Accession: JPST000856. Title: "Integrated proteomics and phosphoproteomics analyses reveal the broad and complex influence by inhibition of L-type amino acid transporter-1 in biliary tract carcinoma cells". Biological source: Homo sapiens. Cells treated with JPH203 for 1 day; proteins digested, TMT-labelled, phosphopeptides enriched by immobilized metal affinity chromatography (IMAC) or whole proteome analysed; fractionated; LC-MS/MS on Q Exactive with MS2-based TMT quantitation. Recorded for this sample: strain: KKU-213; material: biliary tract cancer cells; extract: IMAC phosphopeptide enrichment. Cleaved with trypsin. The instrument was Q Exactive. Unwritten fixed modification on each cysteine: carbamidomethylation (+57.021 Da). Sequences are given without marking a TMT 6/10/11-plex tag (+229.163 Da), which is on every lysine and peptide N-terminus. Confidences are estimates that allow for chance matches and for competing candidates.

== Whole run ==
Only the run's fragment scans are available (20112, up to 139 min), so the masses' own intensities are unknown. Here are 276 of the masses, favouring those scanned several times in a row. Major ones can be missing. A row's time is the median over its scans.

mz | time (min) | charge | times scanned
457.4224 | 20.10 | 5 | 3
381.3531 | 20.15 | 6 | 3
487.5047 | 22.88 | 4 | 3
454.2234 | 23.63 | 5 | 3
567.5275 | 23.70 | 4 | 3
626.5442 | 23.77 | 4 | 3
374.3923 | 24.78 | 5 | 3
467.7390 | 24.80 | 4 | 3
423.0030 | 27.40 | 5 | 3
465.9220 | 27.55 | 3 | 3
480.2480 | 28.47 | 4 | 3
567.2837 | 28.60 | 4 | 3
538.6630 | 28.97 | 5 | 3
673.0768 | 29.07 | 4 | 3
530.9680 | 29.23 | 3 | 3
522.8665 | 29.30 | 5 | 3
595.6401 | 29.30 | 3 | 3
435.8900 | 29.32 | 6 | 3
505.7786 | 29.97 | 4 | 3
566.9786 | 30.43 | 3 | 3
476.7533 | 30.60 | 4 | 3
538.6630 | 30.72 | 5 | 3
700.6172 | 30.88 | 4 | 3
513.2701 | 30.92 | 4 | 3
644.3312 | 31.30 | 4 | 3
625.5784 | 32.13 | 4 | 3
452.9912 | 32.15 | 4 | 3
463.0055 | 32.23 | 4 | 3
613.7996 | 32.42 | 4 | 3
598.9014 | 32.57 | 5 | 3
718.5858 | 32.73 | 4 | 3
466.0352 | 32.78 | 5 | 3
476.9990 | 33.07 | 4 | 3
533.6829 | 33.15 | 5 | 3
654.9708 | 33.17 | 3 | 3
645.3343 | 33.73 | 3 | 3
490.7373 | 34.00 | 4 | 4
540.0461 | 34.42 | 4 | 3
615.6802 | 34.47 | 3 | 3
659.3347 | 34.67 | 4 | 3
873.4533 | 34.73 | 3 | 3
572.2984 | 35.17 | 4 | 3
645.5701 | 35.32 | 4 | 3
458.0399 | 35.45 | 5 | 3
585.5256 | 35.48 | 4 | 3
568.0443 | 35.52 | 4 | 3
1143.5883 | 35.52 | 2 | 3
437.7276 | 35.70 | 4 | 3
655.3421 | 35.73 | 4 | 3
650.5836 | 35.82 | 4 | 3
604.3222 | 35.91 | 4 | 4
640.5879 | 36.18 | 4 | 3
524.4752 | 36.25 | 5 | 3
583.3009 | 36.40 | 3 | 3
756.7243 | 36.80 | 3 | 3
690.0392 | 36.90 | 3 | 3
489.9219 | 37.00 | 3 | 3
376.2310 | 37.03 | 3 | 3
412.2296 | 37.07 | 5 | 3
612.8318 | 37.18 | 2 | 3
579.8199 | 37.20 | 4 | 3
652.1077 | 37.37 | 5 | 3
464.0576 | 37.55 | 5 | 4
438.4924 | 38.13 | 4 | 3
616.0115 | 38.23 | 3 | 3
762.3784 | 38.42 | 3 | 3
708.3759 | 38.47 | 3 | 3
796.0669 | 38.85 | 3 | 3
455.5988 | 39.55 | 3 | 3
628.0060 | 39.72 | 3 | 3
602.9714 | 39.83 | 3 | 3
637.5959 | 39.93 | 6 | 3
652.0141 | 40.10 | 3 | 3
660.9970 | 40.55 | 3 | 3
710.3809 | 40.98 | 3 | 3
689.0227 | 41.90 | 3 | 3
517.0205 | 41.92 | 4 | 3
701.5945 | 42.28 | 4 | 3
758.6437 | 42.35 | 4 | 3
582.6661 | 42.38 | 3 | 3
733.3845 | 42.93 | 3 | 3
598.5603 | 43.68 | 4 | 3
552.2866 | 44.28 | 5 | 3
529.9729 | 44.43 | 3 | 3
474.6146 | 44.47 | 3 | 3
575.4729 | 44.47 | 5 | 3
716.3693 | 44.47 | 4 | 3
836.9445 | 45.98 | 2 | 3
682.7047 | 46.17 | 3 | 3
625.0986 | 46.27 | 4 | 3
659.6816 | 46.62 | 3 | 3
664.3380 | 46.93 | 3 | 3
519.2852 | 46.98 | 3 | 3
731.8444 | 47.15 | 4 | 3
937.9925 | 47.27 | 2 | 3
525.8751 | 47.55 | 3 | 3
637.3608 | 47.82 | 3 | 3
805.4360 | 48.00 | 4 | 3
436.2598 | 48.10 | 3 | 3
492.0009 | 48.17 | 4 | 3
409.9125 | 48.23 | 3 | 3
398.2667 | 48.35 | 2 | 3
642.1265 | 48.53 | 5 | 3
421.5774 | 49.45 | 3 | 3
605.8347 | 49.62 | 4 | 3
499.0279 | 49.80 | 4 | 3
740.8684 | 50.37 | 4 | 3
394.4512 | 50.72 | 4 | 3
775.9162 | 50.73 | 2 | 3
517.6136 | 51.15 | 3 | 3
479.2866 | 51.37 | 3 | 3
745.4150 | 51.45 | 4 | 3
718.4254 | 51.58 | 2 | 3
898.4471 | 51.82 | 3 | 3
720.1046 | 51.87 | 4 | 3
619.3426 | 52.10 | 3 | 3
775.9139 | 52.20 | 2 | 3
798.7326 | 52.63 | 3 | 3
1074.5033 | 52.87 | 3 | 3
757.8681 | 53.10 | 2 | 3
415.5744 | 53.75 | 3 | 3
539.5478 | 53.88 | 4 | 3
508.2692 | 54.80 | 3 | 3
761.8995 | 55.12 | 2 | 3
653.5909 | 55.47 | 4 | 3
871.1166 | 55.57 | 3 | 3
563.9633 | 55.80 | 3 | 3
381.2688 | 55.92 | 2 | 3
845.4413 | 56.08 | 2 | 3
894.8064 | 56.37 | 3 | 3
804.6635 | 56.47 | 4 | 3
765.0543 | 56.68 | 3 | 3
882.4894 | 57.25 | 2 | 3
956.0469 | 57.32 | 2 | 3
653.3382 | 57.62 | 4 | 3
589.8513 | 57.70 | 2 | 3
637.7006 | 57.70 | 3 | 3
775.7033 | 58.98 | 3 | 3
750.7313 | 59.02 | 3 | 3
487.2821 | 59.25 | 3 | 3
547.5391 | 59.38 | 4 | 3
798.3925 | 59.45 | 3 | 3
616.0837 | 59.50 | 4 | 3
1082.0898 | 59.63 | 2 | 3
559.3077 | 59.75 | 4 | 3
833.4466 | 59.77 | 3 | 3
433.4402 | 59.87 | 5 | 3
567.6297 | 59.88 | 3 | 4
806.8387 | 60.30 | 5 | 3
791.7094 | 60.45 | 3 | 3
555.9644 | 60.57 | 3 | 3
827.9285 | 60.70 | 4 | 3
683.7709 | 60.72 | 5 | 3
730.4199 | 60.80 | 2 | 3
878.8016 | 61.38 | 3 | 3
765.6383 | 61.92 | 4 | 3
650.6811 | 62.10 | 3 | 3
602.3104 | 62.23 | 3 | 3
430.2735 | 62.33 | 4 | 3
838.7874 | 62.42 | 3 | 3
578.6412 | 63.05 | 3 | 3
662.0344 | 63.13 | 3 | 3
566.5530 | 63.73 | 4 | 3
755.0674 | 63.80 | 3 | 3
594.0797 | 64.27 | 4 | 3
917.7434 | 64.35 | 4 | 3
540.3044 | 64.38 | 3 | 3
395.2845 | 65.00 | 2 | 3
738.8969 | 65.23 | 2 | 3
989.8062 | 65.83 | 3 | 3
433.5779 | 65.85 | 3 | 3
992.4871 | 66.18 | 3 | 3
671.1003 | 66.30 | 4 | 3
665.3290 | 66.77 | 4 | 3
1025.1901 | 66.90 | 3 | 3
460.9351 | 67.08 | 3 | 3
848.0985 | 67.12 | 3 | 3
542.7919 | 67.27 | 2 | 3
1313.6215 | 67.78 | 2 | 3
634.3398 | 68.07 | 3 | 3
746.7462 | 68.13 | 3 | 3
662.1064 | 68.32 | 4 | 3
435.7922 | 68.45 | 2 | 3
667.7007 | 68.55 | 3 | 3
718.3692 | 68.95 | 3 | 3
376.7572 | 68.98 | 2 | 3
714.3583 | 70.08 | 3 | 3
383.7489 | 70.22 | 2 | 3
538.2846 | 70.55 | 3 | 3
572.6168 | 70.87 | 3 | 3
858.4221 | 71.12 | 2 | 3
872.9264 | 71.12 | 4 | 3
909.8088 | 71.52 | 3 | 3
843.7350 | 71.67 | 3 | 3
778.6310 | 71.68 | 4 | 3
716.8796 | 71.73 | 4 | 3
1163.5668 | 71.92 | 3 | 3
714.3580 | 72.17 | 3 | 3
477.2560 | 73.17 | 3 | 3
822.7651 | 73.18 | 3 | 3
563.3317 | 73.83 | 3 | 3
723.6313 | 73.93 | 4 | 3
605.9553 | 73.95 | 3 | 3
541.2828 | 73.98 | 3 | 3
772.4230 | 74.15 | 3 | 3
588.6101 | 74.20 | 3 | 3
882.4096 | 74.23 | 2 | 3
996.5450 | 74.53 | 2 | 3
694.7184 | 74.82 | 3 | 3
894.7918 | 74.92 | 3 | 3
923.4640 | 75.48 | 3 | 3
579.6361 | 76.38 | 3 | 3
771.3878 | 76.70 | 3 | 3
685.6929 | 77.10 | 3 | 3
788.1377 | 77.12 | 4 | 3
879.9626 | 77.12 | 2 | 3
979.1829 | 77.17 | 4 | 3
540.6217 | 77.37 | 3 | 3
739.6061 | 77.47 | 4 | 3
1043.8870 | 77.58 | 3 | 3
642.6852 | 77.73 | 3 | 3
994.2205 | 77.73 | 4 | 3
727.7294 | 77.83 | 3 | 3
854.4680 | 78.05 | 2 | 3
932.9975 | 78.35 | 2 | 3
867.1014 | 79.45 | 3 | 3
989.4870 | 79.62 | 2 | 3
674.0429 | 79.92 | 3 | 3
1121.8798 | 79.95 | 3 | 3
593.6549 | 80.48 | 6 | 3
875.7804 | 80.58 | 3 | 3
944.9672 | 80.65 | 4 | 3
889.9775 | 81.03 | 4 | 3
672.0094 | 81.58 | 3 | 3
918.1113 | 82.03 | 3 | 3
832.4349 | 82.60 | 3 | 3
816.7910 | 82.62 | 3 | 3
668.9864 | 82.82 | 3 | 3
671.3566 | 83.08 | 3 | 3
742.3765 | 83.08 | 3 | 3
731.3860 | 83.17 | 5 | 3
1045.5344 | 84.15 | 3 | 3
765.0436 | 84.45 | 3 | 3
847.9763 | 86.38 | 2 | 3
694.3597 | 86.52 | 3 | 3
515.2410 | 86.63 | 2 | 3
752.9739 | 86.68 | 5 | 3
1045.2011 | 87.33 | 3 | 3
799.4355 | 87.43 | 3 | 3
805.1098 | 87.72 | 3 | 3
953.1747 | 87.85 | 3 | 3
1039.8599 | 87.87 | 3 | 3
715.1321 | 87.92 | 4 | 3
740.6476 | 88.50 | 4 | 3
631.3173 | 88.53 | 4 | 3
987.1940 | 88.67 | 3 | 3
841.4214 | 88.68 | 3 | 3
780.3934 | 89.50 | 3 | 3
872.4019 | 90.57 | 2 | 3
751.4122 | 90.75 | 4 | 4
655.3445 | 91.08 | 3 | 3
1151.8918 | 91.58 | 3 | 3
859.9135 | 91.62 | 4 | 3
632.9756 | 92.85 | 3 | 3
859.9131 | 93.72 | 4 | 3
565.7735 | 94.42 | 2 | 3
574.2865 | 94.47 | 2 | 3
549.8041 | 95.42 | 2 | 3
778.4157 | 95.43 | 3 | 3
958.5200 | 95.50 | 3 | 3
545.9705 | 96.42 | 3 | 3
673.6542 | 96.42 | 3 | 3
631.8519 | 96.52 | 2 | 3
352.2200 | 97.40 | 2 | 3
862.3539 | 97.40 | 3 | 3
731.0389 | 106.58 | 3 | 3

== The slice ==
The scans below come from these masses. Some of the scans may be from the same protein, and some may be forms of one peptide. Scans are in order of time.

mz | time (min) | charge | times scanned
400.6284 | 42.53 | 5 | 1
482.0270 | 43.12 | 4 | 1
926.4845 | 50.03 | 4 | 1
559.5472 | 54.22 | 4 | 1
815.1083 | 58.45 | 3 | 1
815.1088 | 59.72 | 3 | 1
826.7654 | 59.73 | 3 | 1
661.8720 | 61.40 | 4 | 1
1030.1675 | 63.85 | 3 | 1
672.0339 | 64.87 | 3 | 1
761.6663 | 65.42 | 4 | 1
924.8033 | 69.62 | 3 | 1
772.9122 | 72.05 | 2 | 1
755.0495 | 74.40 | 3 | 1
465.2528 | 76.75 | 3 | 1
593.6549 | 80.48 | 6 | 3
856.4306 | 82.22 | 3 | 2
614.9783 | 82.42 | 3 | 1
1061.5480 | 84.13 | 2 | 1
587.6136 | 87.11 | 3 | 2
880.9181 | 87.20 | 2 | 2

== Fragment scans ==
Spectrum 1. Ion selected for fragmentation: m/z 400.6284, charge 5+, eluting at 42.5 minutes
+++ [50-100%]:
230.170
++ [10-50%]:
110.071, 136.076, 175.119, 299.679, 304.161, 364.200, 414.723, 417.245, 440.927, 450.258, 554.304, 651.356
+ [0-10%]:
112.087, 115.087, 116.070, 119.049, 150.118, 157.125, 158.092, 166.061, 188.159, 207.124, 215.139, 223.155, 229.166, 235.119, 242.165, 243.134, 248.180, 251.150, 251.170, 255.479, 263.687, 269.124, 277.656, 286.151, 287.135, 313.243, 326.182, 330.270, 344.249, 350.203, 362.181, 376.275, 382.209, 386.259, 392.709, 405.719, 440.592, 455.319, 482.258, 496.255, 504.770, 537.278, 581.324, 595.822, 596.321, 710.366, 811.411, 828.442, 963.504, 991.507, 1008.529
Fragment matches: 175.119 = y1 +R; 304.161 = y2 +E; 417.245 = y3 +L; 554.304 = y4 +H; 277.656 = y4(2+); 651.356 = y5 +P; 326.182 = y5(2+); 242.165 = b2(2+) +PR; 299.679 = b3(2+) +D; 364.200 = b4(2+) +E; 828.442 = b5 +T; 414.723 = b5(2+); 991.507 = b6 +Y; 496.255 = b6(2+); 450.258 = b7(3+) +K; 158.092 = y1-NH3; 286.151 = y2-H2O; 287.135 = y2-NH3; 537.278 = y4-NH3; 581.324 = b3-NH3; 710.366 = b4-NH3; 811.411 = b5-NH3; 405.719 = b5-H2O(2+); 963.504 = a6; 207.124 = PH-CO internal; 215.139 = LE-CO internal; 223.155 = HL-CO internal; 235.119 = PH internal; 243.134 = LE internal; 251.150 = HL internal; 455.319 = KP internal; 110.071 = imm. H; 112.087 = imm. R-NH3; 136.076 = imm. Y; 230.170 = cleaved tag
Top candidate: PRDETYKPHLER - secure, 99%
Source protein: E3 ubiquitin-protein ligase ZFP91 (ZFP91, Q96JP5)

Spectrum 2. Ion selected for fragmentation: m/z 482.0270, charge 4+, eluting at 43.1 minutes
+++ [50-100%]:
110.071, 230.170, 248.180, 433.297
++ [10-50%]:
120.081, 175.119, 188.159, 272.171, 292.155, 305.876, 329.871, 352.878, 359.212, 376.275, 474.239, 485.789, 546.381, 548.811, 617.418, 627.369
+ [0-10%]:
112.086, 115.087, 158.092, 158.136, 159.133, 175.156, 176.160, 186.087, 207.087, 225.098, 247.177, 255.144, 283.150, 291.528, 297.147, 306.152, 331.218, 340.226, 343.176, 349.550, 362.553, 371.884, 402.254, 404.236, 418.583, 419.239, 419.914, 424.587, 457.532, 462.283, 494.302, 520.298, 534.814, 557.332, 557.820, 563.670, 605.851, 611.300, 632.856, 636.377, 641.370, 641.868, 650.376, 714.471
Fragment matches: 376.275 = y1 +K; 433.297 = y2 +G; 546.381 = y3 +I; 617.418 = y4 +A; 714.471 = y5 +P; 359.212 = b1 +E; 291.528 = b3(3+) +KR; 494.302 = b4(2+) +D; 329.871 = b4(3+); 485.789 = b4-NH3(2+); 605.851 = b7-H3PO4(2+); 641.370 = b8-H3PO4(2+); 331.218 = a1; 457.532 = prec-H3PO4(4+); 112.086 = imm. R-NH3; 230.170 = cleaved tag; 641.868 = b8-H3PO4(2+) isotope
Top candidate: EKRDS[Phospho]GPAIGK - secure, 99%
Source protein: Zinc finger protein with KRAB and SCAN domains 1 (ZKSCAN1, P17029)

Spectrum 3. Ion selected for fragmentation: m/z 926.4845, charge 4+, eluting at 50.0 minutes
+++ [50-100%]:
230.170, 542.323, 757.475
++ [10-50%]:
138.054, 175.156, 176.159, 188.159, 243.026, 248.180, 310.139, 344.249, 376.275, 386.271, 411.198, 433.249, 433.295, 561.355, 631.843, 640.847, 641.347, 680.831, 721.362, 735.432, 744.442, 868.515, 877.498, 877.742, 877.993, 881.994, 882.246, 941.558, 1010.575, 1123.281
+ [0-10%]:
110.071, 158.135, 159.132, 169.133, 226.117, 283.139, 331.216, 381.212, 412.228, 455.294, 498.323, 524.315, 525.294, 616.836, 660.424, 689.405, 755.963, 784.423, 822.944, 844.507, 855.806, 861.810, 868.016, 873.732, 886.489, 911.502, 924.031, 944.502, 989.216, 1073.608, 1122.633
Fragment matches: 376.275 = y1 +K; 433.295 = y2 +G; 561.355 = y3 +Q; 660.424 = y4 +V; 757.475 = y5 +P; 844.507 = y6 +S; 941.558 = y7 +P; 386.271 = b1 +R; 680.831 = b10(2+); 1010.575 = y8-H3PO4; 868.016 = y13-H3PO4(2+); 455.294 = b2-H2O; 542.323 = b3-H3PO4; 631.843 = b10-H3PO4(2+); 721.362 = b11-H2O(2+); 226.117 = QP internal; 283.139 = PGQ internal; 310.139 = PPD internal; 381.212 = PSPV internal; 411.198 = PGQQ internal; 412.228 = PSAR internal; 230.170 = cleaved tag; 868.515 = y13-H3PO4(2+) isotope
Top candidate: RSS[Phospho]PSARPPDVPGQQPQAAKS[Phospho]PSPVQGK with an M+1 precursor - uncertain, 50%; RS[Phospho]SPSARPPDVPGQQPQAAKS[Phospho]PSPVQGK with an M+1 precursor - outside chance, 20%; RSS[Phospho]PSARPPDVPGQ[Deamidated]QPQAAKS[Phospho]PSPVQGK - outside chance, 10%; RSSPS[Phospho]ARPPDVPGQQPQAAKS[Phospho]PSPVQGK with an M+1 precursor - outside chance, 5%
Source protein: E3 ubiquitin-protein ligase ZFP91 (ZFP91, Q96JP5)

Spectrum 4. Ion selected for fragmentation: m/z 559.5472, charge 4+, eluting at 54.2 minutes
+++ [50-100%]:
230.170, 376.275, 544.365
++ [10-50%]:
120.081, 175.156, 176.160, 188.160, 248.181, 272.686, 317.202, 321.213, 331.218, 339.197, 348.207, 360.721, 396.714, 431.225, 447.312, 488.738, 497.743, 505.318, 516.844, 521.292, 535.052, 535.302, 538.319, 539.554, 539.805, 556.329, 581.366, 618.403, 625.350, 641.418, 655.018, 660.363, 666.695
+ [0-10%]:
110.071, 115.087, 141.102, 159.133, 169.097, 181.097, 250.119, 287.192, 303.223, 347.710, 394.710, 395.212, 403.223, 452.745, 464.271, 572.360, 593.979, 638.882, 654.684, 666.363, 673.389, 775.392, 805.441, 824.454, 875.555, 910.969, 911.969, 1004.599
Fragment matches: 376.275 = y1 +K; 505.318 = y2 +E; 618.403 = y3 +L; 516.844 = y5(2+) +GK; 581.366 = y6(2+) +E; 638.882 = y7(2+) +D; 317.202 = b1 +S; 464.271 = b2 +F; 521.292 = b3 +G; 339.197 = b4(2+) +R; 396.714 = b5(2+) +D; 572.360 = y6-H2O(2+); 673.389 = y8-H3PO4(2+); 660.363 = b4-NH3; 775.392 = b5-NH3; 431.225 = b6-H3PO4(2+); 488.738 = b7-H3PO4(2+); 535.052 = prec-H3PO4(4+); 120.081 = imm. F; 230.170 = cleaved tag; 535.302 = prec-H3PO4(4+) isotope
Top candidate: SFGRDS[Phospho]DEGKLEK - secure, 99%
Source protein: CASP8-associated protein 2 (CASP8AP2, Q9UKL3)

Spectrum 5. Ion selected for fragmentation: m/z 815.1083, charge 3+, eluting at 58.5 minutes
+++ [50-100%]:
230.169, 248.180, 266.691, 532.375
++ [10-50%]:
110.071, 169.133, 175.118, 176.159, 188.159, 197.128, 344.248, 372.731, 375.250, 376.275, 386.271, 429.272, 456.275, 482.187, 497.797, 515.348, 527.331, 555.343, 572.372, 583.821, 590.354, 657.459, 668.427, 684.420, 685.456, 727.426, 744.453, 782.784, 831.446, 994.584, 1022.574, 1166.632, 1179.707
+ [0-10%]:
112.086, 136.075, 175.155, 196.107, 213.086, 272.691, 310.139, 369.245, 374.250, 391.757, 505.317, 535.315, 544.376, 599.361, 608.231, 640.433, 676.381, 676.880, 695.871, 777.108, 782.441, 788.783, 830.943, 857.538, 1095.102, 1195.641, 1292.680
Fragment matches: 175.118 = y1 +R; 532.375 = y2 +K; 266.691 = y2(2+); 744.453 = y4 +PD; 372.731 = y4(2+); 857.538 = y5 +L; 429.272 = y5(2+); 527.331 = y7(2+) +PV; 386.271 = b1 +R; 572.372 = b3 +SV; 685.456 = b4 +L; 391.757 = b5(2+) +P; 994.584 = b7 +PD; 497.797 = b7(2+); 1166.632 = b9 +GN[Deamidated]; 583.821 = b9(2+); 515.348 = y2-NH3; 727.426 = y4-NH3; 1179.707 = y9-H3PO4; 590.354 = y9-H3PO4(2+); 676.381 = y11-H3PO4(2+); 830.943 = y14-H3PO4(2+); 456.275 = b2-NH3; 555.343 = b3-NH3; 668.427 = b4-NH3; 1292.680 = b11-H3PO4; 544.376 = a3; 657.459 = a4; 782.441 = prec-H3PO4(3+); 169.133 = PV-CO internal; 197.128 = PV internal; 213.086 = PD internal; 310.139 = PPD internal; 482.187 = PPDGN[Deamidated] internal; 112.086 = imm. R-NH3; 230.169 = cleaved tag; 676.880 = y11-H3PO4(2+) isotope; 831.446 = y14-H3PO4(2+) isotope
Top candidate: RSVLPPDGN[Deamidated]GS[Phospho]PVLPDKR - probable, 90%
Source protein: ADP-ribosylation factor-like protein 6-interacting protein 6 (ARL6IP6, Q8N6S5)

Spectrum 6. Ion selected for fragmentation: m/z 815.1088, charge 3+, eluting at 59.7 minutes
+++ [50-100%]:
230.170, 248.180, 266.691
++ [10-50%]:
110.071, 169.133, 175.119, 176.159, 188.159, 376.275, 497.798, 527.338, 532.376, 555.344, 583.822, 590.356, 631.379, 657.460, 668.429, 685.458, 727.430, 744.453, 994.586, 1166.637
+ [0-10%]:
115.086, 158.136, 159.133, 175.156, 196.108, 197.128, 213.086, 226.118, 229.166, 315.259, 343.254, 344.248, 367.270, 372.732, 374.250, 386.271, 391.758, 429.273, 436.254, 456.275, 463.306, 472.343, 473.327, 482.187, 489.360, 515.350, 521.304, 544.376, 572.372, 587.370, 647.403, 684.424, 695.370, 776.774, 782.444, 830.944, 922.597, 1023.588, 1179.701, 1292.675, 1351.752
Same precursor as scan 5. Recurring here: scan 5's b9(2+), y1, y2, y2(2+), y4, y4(2+), y5(2+) and y7(2+).
Fragment matches: 175.119 = y1 +R; 532.376 = y2 +K; 266.691 = y2(2+); 647.403 = y3 +D; 744.453 = y4 +P; 372.732 = y4(2+); 429.273 = y5(2+) +L; 527.338 = y7(2+) +PV; 386.271 = b1 +R; 572.372 = b3 +SV; 685.458 = b4 +L; 391.758 = b5(2+) +P; 994.586 = b7 +PD; 497.798 = b7(2+); 1166.637 = b9 +GN[Deamidated]; 583.822 = b9(2+); 515.350 = y2-NH3; 727.430 = y4-NH3; 1179.701 = y9-H3PO4; 590.356 = y9-H3PO4(2+); 1351.752 = y11-H3PO4; 830.944 = y14-H3PO4(2+); 456.275 = b2-NH3; 555.344 = b3-NH3; 668.429 = b4-NH3; 1292.675 = b11-H3PO4; 695.370 = b12-H3PO4(2+); 544.376 = a3; 657.460 = a4; 782.444 = prec-H3PO4(3+); 169.133 = PV-CO internal; 197.128 = PV internal; 213.086 = PD internal; 482.187 = PPDGN[Deamidated] internal; 230.170 = cleaved tag
Top candidate: RSVLPPDGN[Deamidated]GS[Phospho]PVLPDKR - probable, 90%
Source protein: ADP-ribosylation factor-like protein 6-interacting protein 6 (ARL6IP6, Q8N6S5)

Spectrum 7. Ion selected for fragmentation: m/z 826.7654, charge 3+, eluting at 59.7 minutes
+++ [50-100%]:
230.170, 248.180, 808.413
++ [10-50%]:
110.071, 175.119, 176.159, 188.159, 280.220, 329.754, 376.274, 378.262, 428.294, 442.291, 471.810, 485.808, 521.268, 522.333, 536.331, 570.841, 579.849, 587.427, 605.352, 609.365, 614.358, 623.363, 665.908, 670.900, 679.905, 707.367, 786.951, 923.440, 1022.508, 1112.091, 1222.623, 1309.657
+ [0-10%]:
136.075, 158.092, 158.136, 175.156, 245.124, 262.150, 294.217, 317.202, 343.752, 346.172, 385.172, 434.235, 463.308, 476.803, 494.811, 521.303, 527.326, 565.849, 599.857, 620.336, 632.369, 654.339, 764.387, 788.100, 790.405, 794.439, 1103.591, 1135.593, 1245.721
Fragment matches: 175.119 = y1 +R; 262.150 = y2 +S; 434.235 = y4 +AT; 521.268 = y5 +S; 620.336 = y6 +V; 707.367 = y7 +S; 808.413 = y8 +T; 923.440 = y9 +D; 1022.508 = y10 +V; 1135.593 = y11 +L; 1222.623 = y12 +S; 1309.657 = y13 +S; 587.427 = b1 +K; 294.217 = b1(2+); 343.752 = b2(2+) +V; 158.092 = y1-NH3; 245.124 = y2-NH3; 346.172 = y3-NH3; 790.405 = y8-H2O; 378.262 = b3-H3PO4(2+); 442.291 = b4-H3PO4(2+); 485.808 = b5-H3PO4(2+); 536.331 = b6-H3PO4(2+); 579.849 = b7-H3PO4(2+); 1245.721 = b8-H3PO4; 623.363 = b8-H3PO4(2+); 679.905 = b9-H3PO4(2+); 786.951 = b11-H3PO4(2+); 1103.591 = b18-H3PO4(2+); 230.170 = cleaved tag
Top candidate: KVS[Phospho]QSTSSLVDTSVSATSR - secure, 98%
Source protein: Patatin-like phospholipase domain-containing protein 6 (PNPLA6, Q8IY17)

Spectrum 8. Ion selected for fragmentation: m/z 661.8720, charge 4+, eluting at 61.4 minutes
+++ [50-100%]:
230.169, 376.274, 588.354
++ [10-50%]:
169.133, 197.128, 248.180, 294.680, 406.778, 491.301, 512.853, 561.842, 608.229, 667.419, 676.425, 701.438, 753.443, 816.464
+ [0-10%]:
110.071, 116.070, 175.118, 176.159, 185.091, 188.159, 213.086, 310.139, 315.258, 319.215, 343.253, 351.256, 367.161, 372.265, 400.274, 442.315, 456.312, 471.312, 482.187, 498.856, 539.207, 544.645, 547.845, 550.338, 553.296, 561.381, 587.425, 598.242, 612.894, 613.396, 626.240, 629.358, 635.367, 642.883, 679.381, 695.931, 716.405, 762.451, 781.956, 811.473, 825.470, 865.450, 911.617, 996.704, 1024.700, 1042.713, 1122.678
Fragment matches: 376.274 = y1 +K; 491.301 = y2 +D; 588.354 = y3 +P; 294.680 = y3(2+); 701.438 = y4 +L; 587.425 = b1 +K; 372.265 = b2(2+) +R; 1122.678 = b5 +S[Phospho]VL; 561.842 = b5(2+); 716.405 = b8(2+) +PPD; 406.778 = b3-H3PO4(2+); 911.617 = b4-H3PO4; 456.312 = b4-H3PO4(2+); 1024.700 = b5-H3PO4; 512.853 = b5-H3PO4(2+); 561.381 = b6-H3PO4(2+); 667.419 = b8-H3PO4(2+); 695.931 = b9-H3PO4(2+); 753.443 = b10-H3PO4(2+); 781.956 = b11-H3PO4(2+); 825.470 = b12-H3PO4(2+); 865.450 = b12-H2O(2+); 169.133 = PV-CO internal; 185.091 = SP internal; 197.128 = PV internal; 213.086 = PD internal; 310.139 = PPD internal; 367.161 = PPDG internal; 482.187 = PPDGN[Deamidated] internal; 539.207 = PPDGN[Deamidated]G internal; 230.169 = cleaved tag
Top candidate: KRS[Phospho]VLPPDGN[Deamidated]GSPVLPDK - probable, 90%
Source protein: ADP-ribosylation factor-like protein 6-interacting protein 6 (ARL6IP6, Q8N6S5)

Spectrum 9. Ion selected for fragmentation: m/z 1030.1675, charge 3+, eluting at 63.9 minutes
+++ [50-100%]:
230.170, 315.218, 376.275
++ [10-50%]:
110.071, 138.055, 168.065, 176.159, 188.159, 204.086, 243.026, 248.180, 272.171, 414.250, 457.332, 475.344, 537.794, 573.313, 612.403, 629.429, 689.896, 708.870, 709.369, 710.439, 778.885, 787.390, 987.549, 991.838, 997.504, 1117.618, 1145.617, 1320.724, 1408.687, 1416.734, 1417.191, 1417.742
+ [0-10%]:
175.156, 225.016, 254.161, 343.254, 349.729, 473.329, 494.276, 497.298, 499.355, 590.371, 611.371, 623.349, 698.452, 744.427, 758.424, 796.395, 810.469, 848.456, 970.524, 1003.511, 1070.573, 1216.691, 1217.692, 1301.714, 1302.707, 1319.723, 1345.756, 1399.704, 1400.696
Fragment matches: 376.275 = y1 +K; 629.429 = y3 +PR; 315.218 = y3(2+); 343.254 = b1 +L; 499.355 = b2 +R; 987.549 = b6; 494.276 = b6(2+); 537.794 = b7(2+) +S; 1145.617 = b8 +A; 573.313 = b8(2+); 1301.714 = b10 +VG; 612.403 = y3-NH3; 698.452 = y4-H3PO4; 349.729 = y4-H3PO4(2+); 414.250 = y5-H3PO4(2+); 1070.573 = y7-H3PO4; 1399.704 = y11-H3PO4; 787.390 = y13-H3PO4(2+); 611.371 = b3-NH3; 710.439 = b4-NH3; 970.524 = b6-NH3; 1117.618 = a8; 230.170 = cleaved tag; 1302.707 = b10 isotope; 1400.696 = y11-H3PO4 isotope
Top candidate: LREVMESAVGNSSGSGQNEES[Phospho]PRK with an M+2 precursor - probable, 95%
Source protein: F-box only protein 28 (FBXO28, Q9NVF7)

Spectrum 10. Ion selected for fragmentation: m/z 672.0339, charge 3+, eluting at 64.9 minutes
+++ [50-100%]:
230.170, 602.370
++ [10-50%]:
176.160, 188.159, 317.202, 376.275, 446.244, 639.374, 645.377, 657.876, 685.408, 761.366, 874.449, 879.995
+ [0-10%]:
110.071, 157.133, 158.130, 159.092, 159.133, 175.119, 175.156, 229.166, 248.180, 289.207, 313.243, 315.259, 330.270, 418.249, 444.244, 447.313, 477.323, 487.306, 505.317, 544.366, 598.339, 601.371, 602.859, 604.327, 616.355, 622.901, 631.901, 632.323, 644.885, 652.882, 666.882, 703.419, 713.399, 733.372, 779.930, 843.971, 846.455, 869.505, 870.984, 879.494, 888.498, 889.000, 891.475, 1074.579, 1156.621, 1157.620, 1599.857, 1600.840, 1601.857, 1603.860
Fragment matches: 376.275 = y1 +K; 505.317 = y2 +E; 602.370 = y3 +P; 317.202 = b1 +S; 446.244 = b2 +E; 632.323 = b3 +W; 761.366 = b4 +E; 874.449 = b5 +L; 616.355 = b6(2+) +K; 487.306 = y2-H2O; 685.408 = y4-H3PO4; 657.876 = b7-H3PO4(2+); 289.207 = a1; 418.249 = a2; 604.327 = a3; 733.372 = a4; 846.455 = a5; 639.374 = prec-H3PO4(3+); 159.092 = imm. W; 230.170 = cleaved tag
Top candidate: SEWELKT[Phospho]PEK - secure, 99%
Source protein: CASP8-associated protein 2 (CASP8AP2, Q9UKL3)

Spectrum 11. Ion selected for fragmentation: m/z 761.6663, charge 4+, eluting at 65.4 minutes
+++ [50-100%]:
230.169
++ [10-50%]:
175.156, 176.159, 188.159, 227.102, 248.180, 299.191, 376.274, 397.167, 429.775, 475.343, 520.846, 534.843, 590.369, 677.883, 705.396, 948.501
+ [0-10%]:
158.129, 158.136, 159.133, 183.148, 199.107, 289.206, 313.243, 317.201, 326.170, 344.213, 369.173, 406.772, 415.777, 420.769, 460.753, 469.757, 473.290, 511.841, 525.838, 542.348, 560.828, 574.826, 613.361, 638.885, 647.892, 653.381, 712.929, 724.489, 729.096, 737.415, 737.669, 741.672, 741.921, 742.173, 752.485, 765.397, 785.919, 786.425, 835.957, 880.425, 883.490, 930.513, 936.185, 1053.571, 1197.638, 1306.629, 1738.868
Fragment matches: 376.274 = y1 +K; 475.343 = y2 +V; 590.369 = y3 +D; 397.167 = b1 +S[Phospho]; 469.757 = b4(2+) +PSK; 574.826 = b6(2+) +PL; 420.769 = b4-H3PO4(2+); 460.753 = b4-H2O(2+); 525.838 = b6-H3PO4(2+); 638.885 = b8-H3PO4(2+); 369.173 = a1; 326.170 = PEV internal; 542.348 = PSK internal; 752.485 = PSKPL internal; 765.397 = DEYK internal; 230.169 = cleaved tag
Top candidate: S[Phospho]PSKPLPEVTDEYKNDVK with an M+1 precursor - probable, 90%
Source protein: Lupus La protein (SSB, P05455)

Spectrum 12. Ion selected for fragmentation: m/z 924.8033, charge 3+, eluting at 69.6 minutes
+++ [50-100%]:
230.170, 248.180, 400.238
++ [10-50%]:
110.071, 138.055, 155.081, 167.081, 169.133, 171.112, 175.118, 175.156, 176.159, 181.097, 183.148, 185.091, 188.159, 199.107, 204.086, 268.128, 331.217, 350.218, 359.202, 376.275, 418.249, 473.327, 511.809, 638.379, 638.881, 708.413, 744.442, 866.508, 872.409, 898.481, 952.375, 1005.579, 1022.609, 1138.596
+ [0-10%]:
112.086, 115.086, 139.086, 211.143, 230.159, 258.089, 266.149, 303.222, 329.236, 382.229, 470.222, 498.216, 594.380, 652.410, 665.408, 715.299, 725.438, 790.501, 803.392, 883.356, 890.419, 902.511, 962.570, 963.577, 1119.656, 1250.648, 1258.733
Fragment matches: 175.118 = y1 +R; 359.202 = y3 +PS; 725.438 = y6 +PIR; 1022.609 = y9 +PSL; 511.809 = y9(2+); 638.379 = y12(2+) +GPV; 331.217 = b1 +T; 498.216 = b2 +S[Phospho]; 883.356 = b5 +PCQ; 708.413 = y6-NH3; 1005.579 = y9-NH3; 1258.733 = y12-NH3; 400.238 = b2-H3PO4; 872.409 = b6-H3PO4; 952.375 = b6-H2O; 1250.648 = b22-H3PO4(2+); 303.222 = a1; 470.222 = a2; 112.086 = imm. R-NH3; 230.170 = cleaved tag; 638.881 = y12(2+) isotope
Top candidate: TS[Phospho]PCQSPTISEGPVPSLPIRPSR - favoured, 65%; TSPCQS[Phospho]PTISEGPVPSLPIRPSR - outside chance, 10%; TSPCQSPT[Phospho]ISEGPVPSLPIRPSR - outside chance, 10%; TSPCQSPTIS[Phospho]EGPVPSLPIRPSR - outside chance, 5%
Same sequence; the site is what is uncertain.
Source protein: Synaptojanin-1 (SYNJ1, O43426)

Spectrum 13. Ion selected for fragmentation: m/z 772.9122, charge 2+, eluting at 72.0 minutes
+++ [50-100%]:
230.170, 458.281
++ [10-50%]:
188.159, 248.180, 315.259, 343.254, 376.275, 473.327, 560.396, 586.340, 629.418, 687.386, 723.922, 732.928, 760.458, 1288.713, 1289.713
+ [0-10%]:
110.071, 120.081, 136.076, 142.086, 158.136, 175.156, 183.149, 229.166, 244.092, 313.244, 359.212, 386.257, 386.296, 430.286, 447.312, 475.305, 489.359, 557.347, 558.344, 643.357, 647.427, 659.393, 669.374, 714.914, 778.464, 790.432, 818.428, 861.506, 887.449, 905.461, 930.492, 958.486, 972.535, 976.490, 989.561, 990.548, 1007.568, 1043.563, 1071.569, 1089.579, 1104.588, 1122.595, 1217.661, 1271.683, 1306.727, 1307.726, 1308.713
Fragment matches: 376.275 = y1 +K; 489.359 = y2 +L; 560.396 = y3 +A; 343.254 = b1 +L; 458.281 = b2 +D; 586.340 = b3 +Q; 687.386 = b4 +T; 818.428 = b5 +M; 629.418 = y4-H3PO4; 760.458 = y5-H3PO4; 861.506 = y6-H3PO4; 989.561 = y7-H3PO4; 1104.588 = y8-H3PO4; 669.374 = b4-H2O; 887.449 = b6-H3PO4; 958.486 = b7-H3PO4; 1071.569 = b8-H3PO4; 315.259 = a1; 430.286 = a2; 558.344 = a3; 659.393 = a4; 790.432 = a5; 723.922 = prec-H3PO4(2+); 244.092 = DQ internal; 230.170 = cleaved tag
Top candidate: LDQTMS[Phospho]ALK - secure, 98%
Source protein: SLAIN motif-containing protein 2 (SLAIN2, Q9P270)

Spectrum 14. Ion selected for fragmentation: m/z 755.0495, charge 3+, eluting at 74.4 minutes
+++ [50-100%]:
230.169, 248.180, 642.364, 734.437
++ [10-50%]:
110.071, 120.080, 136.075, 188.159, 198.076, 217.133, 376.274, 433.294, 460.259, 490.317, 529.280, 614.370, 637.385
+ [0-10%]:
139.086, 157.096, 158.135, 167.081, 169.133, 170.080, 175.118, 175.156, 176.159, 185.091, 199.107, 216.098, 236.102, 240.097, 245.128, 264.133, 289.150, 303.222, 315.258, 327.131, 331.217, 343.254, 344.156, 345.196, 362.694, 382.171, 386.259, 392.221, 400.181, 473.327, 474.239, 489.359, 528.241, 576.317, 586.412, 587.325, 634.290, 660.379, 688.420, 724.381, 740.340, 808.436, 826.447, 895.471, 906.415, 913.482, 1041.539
Fragment matches: 376.274 = y1 +K; 433.294 = y2 +G; 490.317 = y3 +G; 637.385 = y4 +F; 734.437 = y5 +P; 331.217 = b1 +T; 460.259 = b2 +E; 740.340 = b4 +S[Phospho]L; 529.280 = b3-H3PO4; 642.364 = b4-H3PO4; 826.447 = b6-H3PO4; 906.415 = b6-H2O; 913.482 = b7-H3PO4; 1041.539 = b8-H3PO4; 303.222 = a1; 157.096 = PS-CO internal; 167.081 = PS-H2O internal; 185.091 = PS internal; 216.098 = SQ internal; 217.133 = PF-CO internal; 245.128 = PF internal; 344.156 = SQQ internal; 400.181 = PSSQ internal; 528.241 = PSSQQ internal; 120.080 = imm. F; 136.075 = imm. Y; 230.169 = cleaved tag
Top candidate: TES[Phospho]LPSSQQYVPFGGK - secure, 98%
Source protein: Rho guanine nucleotide exchange factor TIAM1 (TIAM1, Q13009)

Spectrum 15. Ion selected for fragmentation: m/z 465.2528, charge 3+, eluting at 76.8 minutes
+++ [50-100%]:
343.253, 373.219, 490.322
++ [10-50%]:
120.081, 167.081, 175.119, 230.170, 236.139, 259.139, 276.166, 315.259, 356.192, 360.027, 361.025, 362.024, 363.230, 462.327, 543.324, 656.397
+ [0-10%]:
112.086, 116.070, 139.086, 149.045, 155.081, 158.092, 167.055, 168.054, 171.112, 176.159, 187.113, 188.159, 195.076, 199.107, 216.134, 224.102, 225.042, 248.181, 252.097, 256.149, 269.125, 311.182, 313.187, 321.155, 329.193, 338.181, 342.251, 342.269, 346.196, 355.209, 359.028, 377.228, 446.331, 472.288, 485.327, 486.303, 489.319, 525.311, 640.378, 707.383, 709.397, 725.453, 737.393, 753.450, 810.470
Fragment matches: 175.119 = y1 +R; 276.166 = y2 +T; 373.219 = y3 +P; 187.113 = y3(2+); 486.303 = y4 +L; 543.324 = y5 +G; 640.378 = y6 +P; 343.253 = b1 +L; 490.322 = b2 +F; 158.092 = y1-NH3; 259.139 = y2-NH3; 355.209 = y3-H2O; 356.192 = y3-NH3; 525.311 = y5-H2O; 709.397 = y7-H3PO4; 656.397 = b4-H3PO4; 753.450 = b5-H3PO4; 810.470 = b6-H3PO4; 315.259 = a1; 462.327 = a2; 155.081 = PG internal; 171.112 = GL internal; 199.107 = PT internal; 112.086 = imm. R-NH3; 120.081 = imm. F; 230.170 = cleaved tag
Top candidate: LFPS[Phospho]PGLPTR - secure, 99%
Source protein: Patatin-like phospholipase domain-containing protein 6 (PNPLA6, Q8IY17)

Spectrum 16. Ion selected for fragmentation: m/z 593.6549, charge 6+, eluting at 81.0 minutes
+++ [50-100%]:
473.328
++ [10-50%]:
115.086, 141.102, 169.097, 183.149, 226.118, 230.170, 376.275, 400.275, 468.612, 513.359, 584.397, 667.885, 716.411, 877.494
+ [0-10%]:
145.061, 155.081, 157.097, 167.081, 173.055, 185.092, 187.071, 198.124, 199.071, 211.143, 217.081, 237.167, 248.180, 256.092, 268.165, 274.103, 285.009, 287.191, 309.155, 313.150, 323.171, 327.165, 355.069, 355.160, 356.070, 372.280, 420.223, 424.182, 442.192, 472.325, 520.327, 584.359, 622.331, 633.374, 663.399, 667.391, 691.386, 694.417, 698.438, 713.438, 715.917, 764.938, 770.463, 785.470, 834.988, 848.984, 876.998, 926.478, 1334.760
Fragment matches: 376.275 = y1 +K; 473.328 = y2 +P; 237.167 = y2(2+); 287.191 = b1 +G; 400.275 = b2 +L; 513.359 = b3 +L; 713.438 = b5 +EA; 372.280 = a2; 230.170 = cleaved tag
Top candidate: GLLEARS[Phospho]S[Phospho]RPAWATWRDPVSTKPK - outside chance, 10%; GLLEARS[Phospho]SRPAWATWRDPVS[Phospho]TKPK - outside chance, 10%; GLLEARSS[Phospho]RPAWATWRDPVS[Phospho]TKPK - outside chance, 5%; GLLEARS[Phospho]SRPAWAT[Phospho]WRDPVSTKPK - outside chance, 5%
Same sequence; the site is what is uncertain.
Source protein: Isoform 2 of Chromosome-associated kinesin KIF4A (KIF4A, O95239-2), if the peptide is right

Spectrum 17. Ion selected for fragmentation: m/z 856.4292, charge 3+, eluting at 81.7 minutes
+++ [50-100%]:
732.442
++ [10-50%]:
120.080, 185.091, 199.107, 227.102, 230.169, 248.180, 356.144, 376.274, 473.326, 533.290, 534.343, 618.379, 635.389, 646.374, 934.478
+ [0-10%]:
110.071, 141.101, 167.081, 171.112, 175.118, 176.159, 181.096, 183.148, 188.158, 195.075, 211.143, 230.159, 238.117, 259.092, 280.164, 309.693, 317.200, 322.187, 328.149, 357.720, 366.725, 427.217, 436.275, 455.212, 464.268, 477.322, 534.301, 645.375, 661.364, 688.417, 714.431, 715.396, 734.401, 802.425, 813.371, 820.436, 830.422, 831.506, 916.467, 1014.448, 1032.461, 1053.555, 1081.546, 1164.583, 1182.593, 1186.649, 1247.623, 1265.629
Fragment matches: 376.274 = y1 +K; 477.322 = y2 +T; 534.343 = y3 +G; 635.389 = y4 +T; 732.442 = y5 +P; 366.725 = y5(2+); 831.506 = y6 +V; 1186.649 = y9 +PEE; 317.200 = b1 +S; 464.268 = b2 +F; 1032.461 = b7; 230.159 = y2-H2O(2+); 714.431 = y5-H2O; 357.720 = y5-H2O(2+); 533.290 = b3-H3PO4; 646.374 = b4-H3PO4; 813.371 = b5-H2O; 820.436 = b6-H3PO4; 934.478 = b7-H3PO4; 1014.448 = b7-H2O; 1081.546 = b8-H3PO4; 1182.593 = b9-H3PO4; 436.275 = a2; 171.112 = TP-CO internal; 181.096 = TP-H2O internal; 199.107 = TP internal; 227.102 = PE internal; 259.092 = EE internal; 328.149 = TPE internal; 356.144 = PEE internal; 427.217 = EVPT internal; 455.212 = PEEV internal; 120.080 = imm. F; 230.169 = cleaved tag
Top candidate: SFS[Phospho]LSSNFTTPEEVPTGTK - probable, 95%
Source protein: Zinc finger protein with KRAB and SCAN domains 1 (ZKSCAN1, P17029)

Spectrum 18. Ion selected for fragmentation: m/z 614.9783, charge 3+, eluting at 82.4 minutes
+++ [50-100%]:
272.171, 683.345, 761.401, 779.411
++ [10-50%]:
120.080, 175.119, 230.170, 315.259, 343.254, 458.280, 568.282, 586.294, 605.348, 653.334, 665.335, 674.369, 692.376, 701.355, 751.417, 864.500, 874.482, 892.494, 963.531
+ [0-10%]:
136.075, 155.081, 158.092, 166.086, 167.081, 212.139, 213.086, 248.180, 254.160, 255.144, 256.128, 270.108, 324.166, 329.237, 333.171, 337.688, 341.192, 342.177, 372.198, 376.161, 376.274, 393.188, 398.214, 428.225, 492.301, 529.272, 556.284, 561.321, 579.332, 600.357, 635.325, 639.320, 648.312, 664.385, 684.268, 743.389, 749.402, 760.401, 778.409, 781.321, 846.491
Fragment matches: 175.119 = y1 +R; 272.171 = y2 +P; 684.268 = y6; 781.321 = y7 +P; 343.254 = b1 +I; 458.280 = b2 +D; 605.348 = b3 +F; 692.376 = b4 +S; 779.411 = b5 +S; 892.494 = b6 +I; 963.531 = b7 +A; 158.092 = y1-NH3; 254.160 = y2-H2O; 255.144 = y2-NH3; 341.192 = y3-H3PO4; 428.225 = y4-H3PO4; 529.272 = y5-H3PO4; 586.294 = y6-H3PO4; 683.345 = y7-H3PO4; 342.177 = y7-H3PO4(2+); 674.369 = b4-H2O; 761.401 = b5-H2O; 874.482 = b6-H2O; 315.259 = a1; 664.385 = a4; 751.417 = a5; 864.500 = a6; 155.081 = PG internal; 256.128 = PGT internal; 120.080 = imm. F; 230.170 = cleaved tag
Top candidate: IDFSSIAVPGTSS[Phospho]PR - secure, 98%
Source protein: Protein DDI1 homolog 2 (DDI2, Q5TDH0)

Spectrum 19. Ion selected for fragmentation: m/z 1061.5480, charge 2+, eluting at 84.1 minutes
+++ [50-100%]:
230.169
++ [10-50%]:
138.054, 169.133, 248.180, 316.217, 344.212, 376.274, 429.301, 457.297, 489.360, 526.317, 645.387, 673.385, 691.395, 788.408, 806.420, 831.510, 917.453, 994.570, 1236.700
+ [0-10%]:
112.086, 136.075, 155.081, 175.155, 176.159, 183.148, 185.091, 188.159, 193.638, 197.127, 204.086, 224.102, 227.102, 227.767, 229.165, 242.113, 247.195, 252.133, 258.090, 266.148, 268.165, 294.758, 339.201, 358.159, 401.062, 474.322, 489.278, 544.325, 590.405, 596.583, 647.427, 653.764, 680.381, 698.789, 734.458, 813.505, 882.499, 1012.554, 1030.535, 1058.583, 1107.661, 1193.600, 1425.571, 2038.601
Fragment matches: 376.274 = y1 +K; 344.212 = b1 +N; 457.297 = b2 +L; 544.325 = b3 +S; 691.395 = b4 +F; 806.420 = b5 +D; 526.317 = b3-H2O; 673.385 = b4-H2O; 788.408 = b5-H2O; 917.453 = b6-H2O; 316.217 = a1; 429.301 = a2; 112.086 = imm. R-NH3; 230.169 = cleaved tag
Top candidate: NLSFDERCHNIMK - uncertain, 60%
Source protein: Ubiquitin carboxyl-terminal hydrolase 25 (USP25, Q9UHP3), if the peptide is right

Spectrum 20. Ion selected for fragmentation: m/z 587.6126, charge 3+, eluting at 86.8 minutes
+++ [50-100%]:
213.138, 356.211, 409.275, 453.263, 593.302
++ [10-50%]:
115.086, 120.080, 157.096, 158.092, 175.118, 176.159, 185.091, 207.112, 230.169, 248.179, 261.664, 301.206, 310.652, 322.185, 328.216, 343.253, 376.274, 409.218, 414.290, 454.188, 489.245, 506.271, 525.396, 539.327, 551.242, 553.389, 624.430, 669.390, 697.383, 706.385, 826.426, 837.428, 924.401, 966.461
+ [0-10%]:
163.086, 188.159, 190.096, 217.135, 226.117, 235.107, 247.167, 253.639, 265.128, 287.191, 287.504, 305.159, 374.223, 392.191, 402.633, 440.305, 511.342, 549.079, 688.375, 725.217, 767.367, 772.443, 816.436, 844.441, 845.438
Fragment matches: 175.118 = y1 +R; 322.185 = y2 +F; 409.218 = y3 +S; 506.271 = y4 +P; 253.639 = y4(2+); 593.302 = y5 +S; 706.385 = y6 +L; 837.428 = y7 +M; 966.461 = y8 +E; 287.191 = b1 +G; 454.188 = b2 +S[Phospho]; 551.242 = b3 +P; 924.401 = b6 +PFE; 158.092 = y1-NH3; 305.159 = y2-NH3; 392.191 = y3-NH3; 489.245 = y4-NH3; 688.375 = y6-H2O; 356.211 = b2-H3PO4; 453.263 = b3-H3PO4; 697.383 = b5-H3PO4; 826.426 = b6-H3PO4; 157.096 = SP-CO internal; 185.091 = SP internal; 207.112 = SF-CO internal; 235.107 = SF internal; 120.080 = imm. F; 230.169 = cleaved tag
Top candidate: GS[Phospho]PPFEMLSPSFR - secure, 99%
Source protein: Retinoic acid receptor gamma (RARG, P13631)

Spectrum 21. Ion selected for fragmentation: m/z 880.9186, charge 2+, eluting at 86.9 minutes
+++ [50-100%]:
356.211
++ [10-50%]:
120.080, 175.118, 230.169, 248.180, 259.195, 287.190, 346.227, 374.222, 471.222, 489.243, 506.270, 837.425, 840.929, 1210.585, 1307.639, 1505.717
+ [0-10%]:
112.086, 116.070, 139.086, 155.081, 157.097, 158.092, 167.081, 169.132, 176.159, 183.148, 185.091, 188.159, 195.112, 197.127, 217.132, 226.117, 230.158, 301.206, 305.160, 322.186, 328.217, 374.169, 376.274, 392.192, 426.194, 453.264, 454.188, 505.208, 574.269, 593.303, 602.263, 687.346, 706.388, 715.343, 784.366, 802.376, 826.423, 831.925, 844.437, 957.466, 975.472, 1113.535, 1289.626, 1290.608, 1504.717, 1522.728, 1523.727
Same neutral mass as scan 20, in a different charge state and at about the same time. Recurring here: scan 20's b1, b2, y1, y2, y4, y5, y6 and y7.
Fragment matches: 175.118 = y1 +R; 322.186 = y2 +F; 506.270 = y4 +PS; 593.303 = y5 +S; 706.388 = y6 +L; 837.425 = y7 +M; 1113.535 = y9 +FE; 1210.585 = y10 +P; 1307.639 = y11 +P; 287.190 = b1 +G; 454.188 = b2 +S[Phospho]; 158.092 = y1-NH3; 305.160 = y2-NH3; 392.192 = y3-NH3; 489.243 = y4-NH3; 1289.626 = y11-H2O; 1290.608 = y11-NH3; 356.211 = b2-H3PO4; 453.264 = b3-H3PO4; 826.423 = b6-H3PO4; 957.466 = b7-H3PO4; 259.195 = a1; 426.194 = a2; 831.925 = prec-H3PO4(2+); 157.097 = SP-CO internal; 167.081 = SP-H2O internal; 185.091 = SP internal; 195.112 = PP internal; 374.169 = PFE internal; 471.222 = PPFE internal; 505.208 = PFEM internal; 602.263 = PPFEM internal; 715.343 = PPFEML internal; 112.086 = imm. R-NH3; 120.080 = imm. F; 230.169 = cleaved tag
Top candidate: GS[Phospho]PPFEMLSPSFR - secure, 99%
Source protein: Retinoic acid receptor gamma (RARG, P13631)

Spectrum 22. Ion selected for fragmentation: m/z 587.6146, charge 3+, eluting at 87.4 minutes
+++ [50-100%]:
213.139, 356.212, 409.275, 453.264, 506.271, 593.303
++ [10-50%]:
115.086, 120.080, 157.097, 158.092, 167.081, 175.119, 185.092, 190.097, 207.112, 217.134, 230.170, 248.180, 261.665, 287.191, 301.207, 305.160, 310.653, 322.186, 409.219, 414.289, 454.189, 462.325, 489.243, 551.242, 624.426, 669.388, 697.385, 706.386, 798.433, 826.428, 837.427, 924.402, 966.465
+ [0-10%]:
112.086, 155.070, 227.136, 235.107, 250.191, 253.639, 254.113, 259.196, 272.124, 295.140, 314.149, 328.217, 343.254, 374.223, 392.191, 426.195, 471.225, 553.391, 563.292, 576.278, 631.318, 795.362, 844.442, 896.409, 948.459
Same neutral mass as scan 21, at another charge and at about the same time. The peaks in common include that scan's b1, b2, y1, y2, y4, y5, y6 and y7.
Fragment matches: 175.119 = y1 +R; 322.186 = y2 +F; 409.219 = y3 +S; 506.271 = y4 +P; 253.639 = y4(2+); 593.303 = y5 +S; 706.386 = y6 +L; 837.427 = y7 +M; 966.465 = y8 +E; 287.191 = b1 +G; 454.189 = b2 +S[Phospho]; 551.242 = b3 +P; 795.362 = b5 +PF; 924.402 = b6 +E; 158.092 = y1-NH3; 305.160 = y2-NH3; 392.191 = y3-NH3; 489.243 = y4-NH3; 576.278 = y5-NH3; 948.459 = y8-H2O; 356.212 = b2-H3PO4; 453.264 = b3-H3PO4; 697.385 = b5-H3PO4; 826.428 = b6-H3PO4; 259.196 = a1; 426.195 = a2; 896.409 = a6; 157.097 = SP-CO internal; 167.081 = SP-H2O internal; 185.092 = SP internal; 207.112 = SF-CO internal; 235.107 = SF internal; 254.113 = SPS-H2O internal; 272.124 = SPS internal; 471.225 = PPFE internal; 112.086 = imm. R-NH3; 120.080 = imm. F; 230.170 = cleaved tag
Top candidate: GS[Phospho]PPFEMLSPSFR - secure, 99%
Source protein: Retinoic acid receptor gamma (RARG, P13631)

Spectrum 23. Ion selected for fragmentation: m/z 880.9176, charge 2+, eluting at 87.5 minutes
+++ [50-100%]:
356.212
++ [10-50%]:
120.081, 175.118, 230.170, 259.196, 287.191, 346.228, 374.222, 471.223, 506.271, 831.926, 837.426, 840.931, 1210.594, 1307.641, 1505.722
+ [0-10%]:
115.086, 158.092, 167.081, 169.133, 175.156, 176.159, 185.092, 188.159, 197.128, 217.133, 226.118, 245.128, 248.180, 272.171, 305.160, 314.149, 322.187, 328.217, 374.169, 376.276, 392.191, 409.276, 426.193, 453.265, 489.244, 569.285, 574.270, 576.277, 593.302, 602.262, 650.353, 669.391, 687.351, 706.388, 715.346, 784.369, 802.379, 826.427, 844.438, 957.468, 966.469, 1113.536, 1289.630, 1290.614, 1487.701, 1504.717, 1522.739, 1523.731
Same neutral mass as scan 22, in a different charge state and at about the same time. The peaks in common include that scan's b1, y1, y2, y4, y5, y6, y7 and y8.
Fragment matches: 175.118 = y1 +R; 322.187 = y2 +F; 506.271 = y4 +PS; 593.302 = y5 +S; 706.388 = y6 +L; 837.426 = y7 +M; 966.469 = y8 +E; 1113.536 = y9 +F; 1210.594 = y10 +P; 1307.641 = y11 +P; 287.191 = b1 +G; 158.092 = y1-NH3; 305.160 = y2-NH3; 392.191 = y3-NH3; 489.244 = y4-NH3; 576.277 = y5-NH3; 1289.630 = y11-H2O; 1290.614 = y11-NH3; 356.212 = b2-H3PO4; 453.265 = b3-H3PO4; 826.427 = b6-H3PO4; 957.468 = b7-H3PO4; 259.196 = a1; 426.193 = a2; 831.926 = prec-H3PO4(2+); 167.081 = SP-H2O internal; 185.092 = SP internal; 217.133 = PF-CO internal; 245.128 = PF internal; 374.169 = PFE internal; 471.223 = PPFE internal; 602.262 = PPFEM internal; 715.346 = PPFEML internal; 120.081 = imm. F; 230.170 = cleaved tag
Top candidate: GS[Phospho]PPFEMLSPSFR - secure, 99%
Source protein: Retinoic acid receptor gamma (RARG, P13631)

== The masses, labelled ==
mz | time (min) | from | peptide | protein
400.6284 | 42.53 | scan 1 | PRDETYKPHLER | ZFP91
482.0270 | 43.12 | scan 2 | EKRDS[Phospho]GPAIGK | ZKSCAN1
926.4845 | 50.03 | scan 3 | RSS[Phospho]PSARPPDVPGQQPQAAKS[Phospho]PSPVQGK with an M+1 precursor (modification uncertain) | ZFP91
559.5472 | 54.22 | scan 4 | SFGRDS[Phospho]DEGKLEK | CASP8AP2
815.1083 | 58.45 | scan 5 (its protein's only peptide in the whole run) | RSVLPPDGN[Deamidated]GS[Phospho]PVLPDKR | ARL6IP6 (rests on one peptide)
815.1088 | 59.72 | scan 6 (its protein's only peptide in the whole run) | RSVLPPDGN[Deamidated]GS[Phospho]PVLPDKR | ARL6IP6 (rests on one peptide)
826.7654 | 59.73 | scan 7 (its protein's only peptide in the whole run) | KVS[Phospho]QSTSSLVDTSVSATSR | PNPLA6 (rests on one peptide)
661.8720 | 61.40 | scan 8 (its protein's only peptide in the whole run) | KRS[Phospho]VLPPDGN[Deamidated]GSPVLPDK | ARL6IP6 (rests on one peptide)
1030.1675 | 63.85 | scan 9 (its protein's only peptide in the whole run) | LREVMESAVGNSSGSGQNEES[Phospho]PRK with an M+2 precursor | FBXO28 (rests on one peptide)
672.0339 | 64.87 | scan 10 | SEWELKT[Phospho]PEK | CASP8AP2
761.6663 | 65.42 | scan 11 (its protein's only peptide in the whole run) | S[Phospho]PSKPLPEVTDEYKNDVK with an M+1 precursor | SSB (rests on one peptide)
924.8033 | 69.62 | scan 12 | TS[Phospho]PCQSPTISEGPVPSLPIRPSR (site uncertain) | SYNJ1
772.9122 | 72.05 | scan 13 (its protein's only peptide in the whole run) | LDQTMS[Phospho]ALK | SLAIN2 (rests on one peptide)
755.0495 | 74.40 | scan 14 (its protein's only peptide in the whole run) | TES[Phospho]LPSSQQYVPFGGK | TIAM1 (rests on one peptide)
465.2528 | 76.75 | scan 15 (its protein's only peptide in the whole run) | LFPS[Phospho]PGLPTR | PNPLA6 (rests on one peptide)
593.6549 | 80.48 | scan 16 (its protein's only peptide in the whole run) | GLLEARS[Phospho]S[Phospho]RPAWATWRDPVSTKPK (only a guess) | KIF4A, if the peptide is right (rests on one peptide)
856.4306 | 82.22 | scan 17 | SFS[Phospho]LSSNFTTPEEVPTGTK | ZKSCAN1
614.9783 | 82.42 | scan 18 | IDFSSIAVPGTSS[Phospho]PR | DDI2
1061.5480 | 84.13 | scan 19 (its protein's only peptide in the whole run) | NLSFDERCHNIMK (uncertain) | USP25, if the peptide is right (rests on one peptide)
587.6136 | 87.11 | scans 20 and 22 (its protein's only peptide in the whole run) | GS[Phospho]PPFEMLSPSFR | RARG (rests on one peptide)
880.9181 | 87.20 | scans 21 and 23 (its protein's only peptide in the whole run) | GS[Phospho]PPFEMLSPSFR | RARG (rests on one peptide)

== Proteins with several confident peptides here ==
- Scans 1 and 3: 2 peptides of E3 ubiquitin-protein ligase ZFP91 (ZFP91, Q96JP5). These scans cover residues 81-108 and 230-241 of its 570 residues.
- Scans 2 and 17: 2 peptides of Zinc finger protein with KRAB and SCAN domains 1 (ZKSCAN1, P17029). These scans cover residues 326-336 and 357-375 of its 563 residues.
- Scans 4 and 10: 2 peptides of CASP8-associated protein 2 (CASP8AP2, Q9UKL3). These scans cover residues 1156-1168 and 1334-1343 of its 1982 residues.
- Scans 5, 6 and 8: 2 peptides of ADP-ribosylation factor-like protein 6-interacting protein 6 (ARL6IP6, Q8N6S5). These scans cover residues 69-87 of its 226 residues.
- Scans 7 and 15: 2 peptides of Patatin-like phospholipase domain-containing protein 6 (PNPLA6, Q8IY17). These scans cover residues 114-132 and 351-360 of its 1375 residues.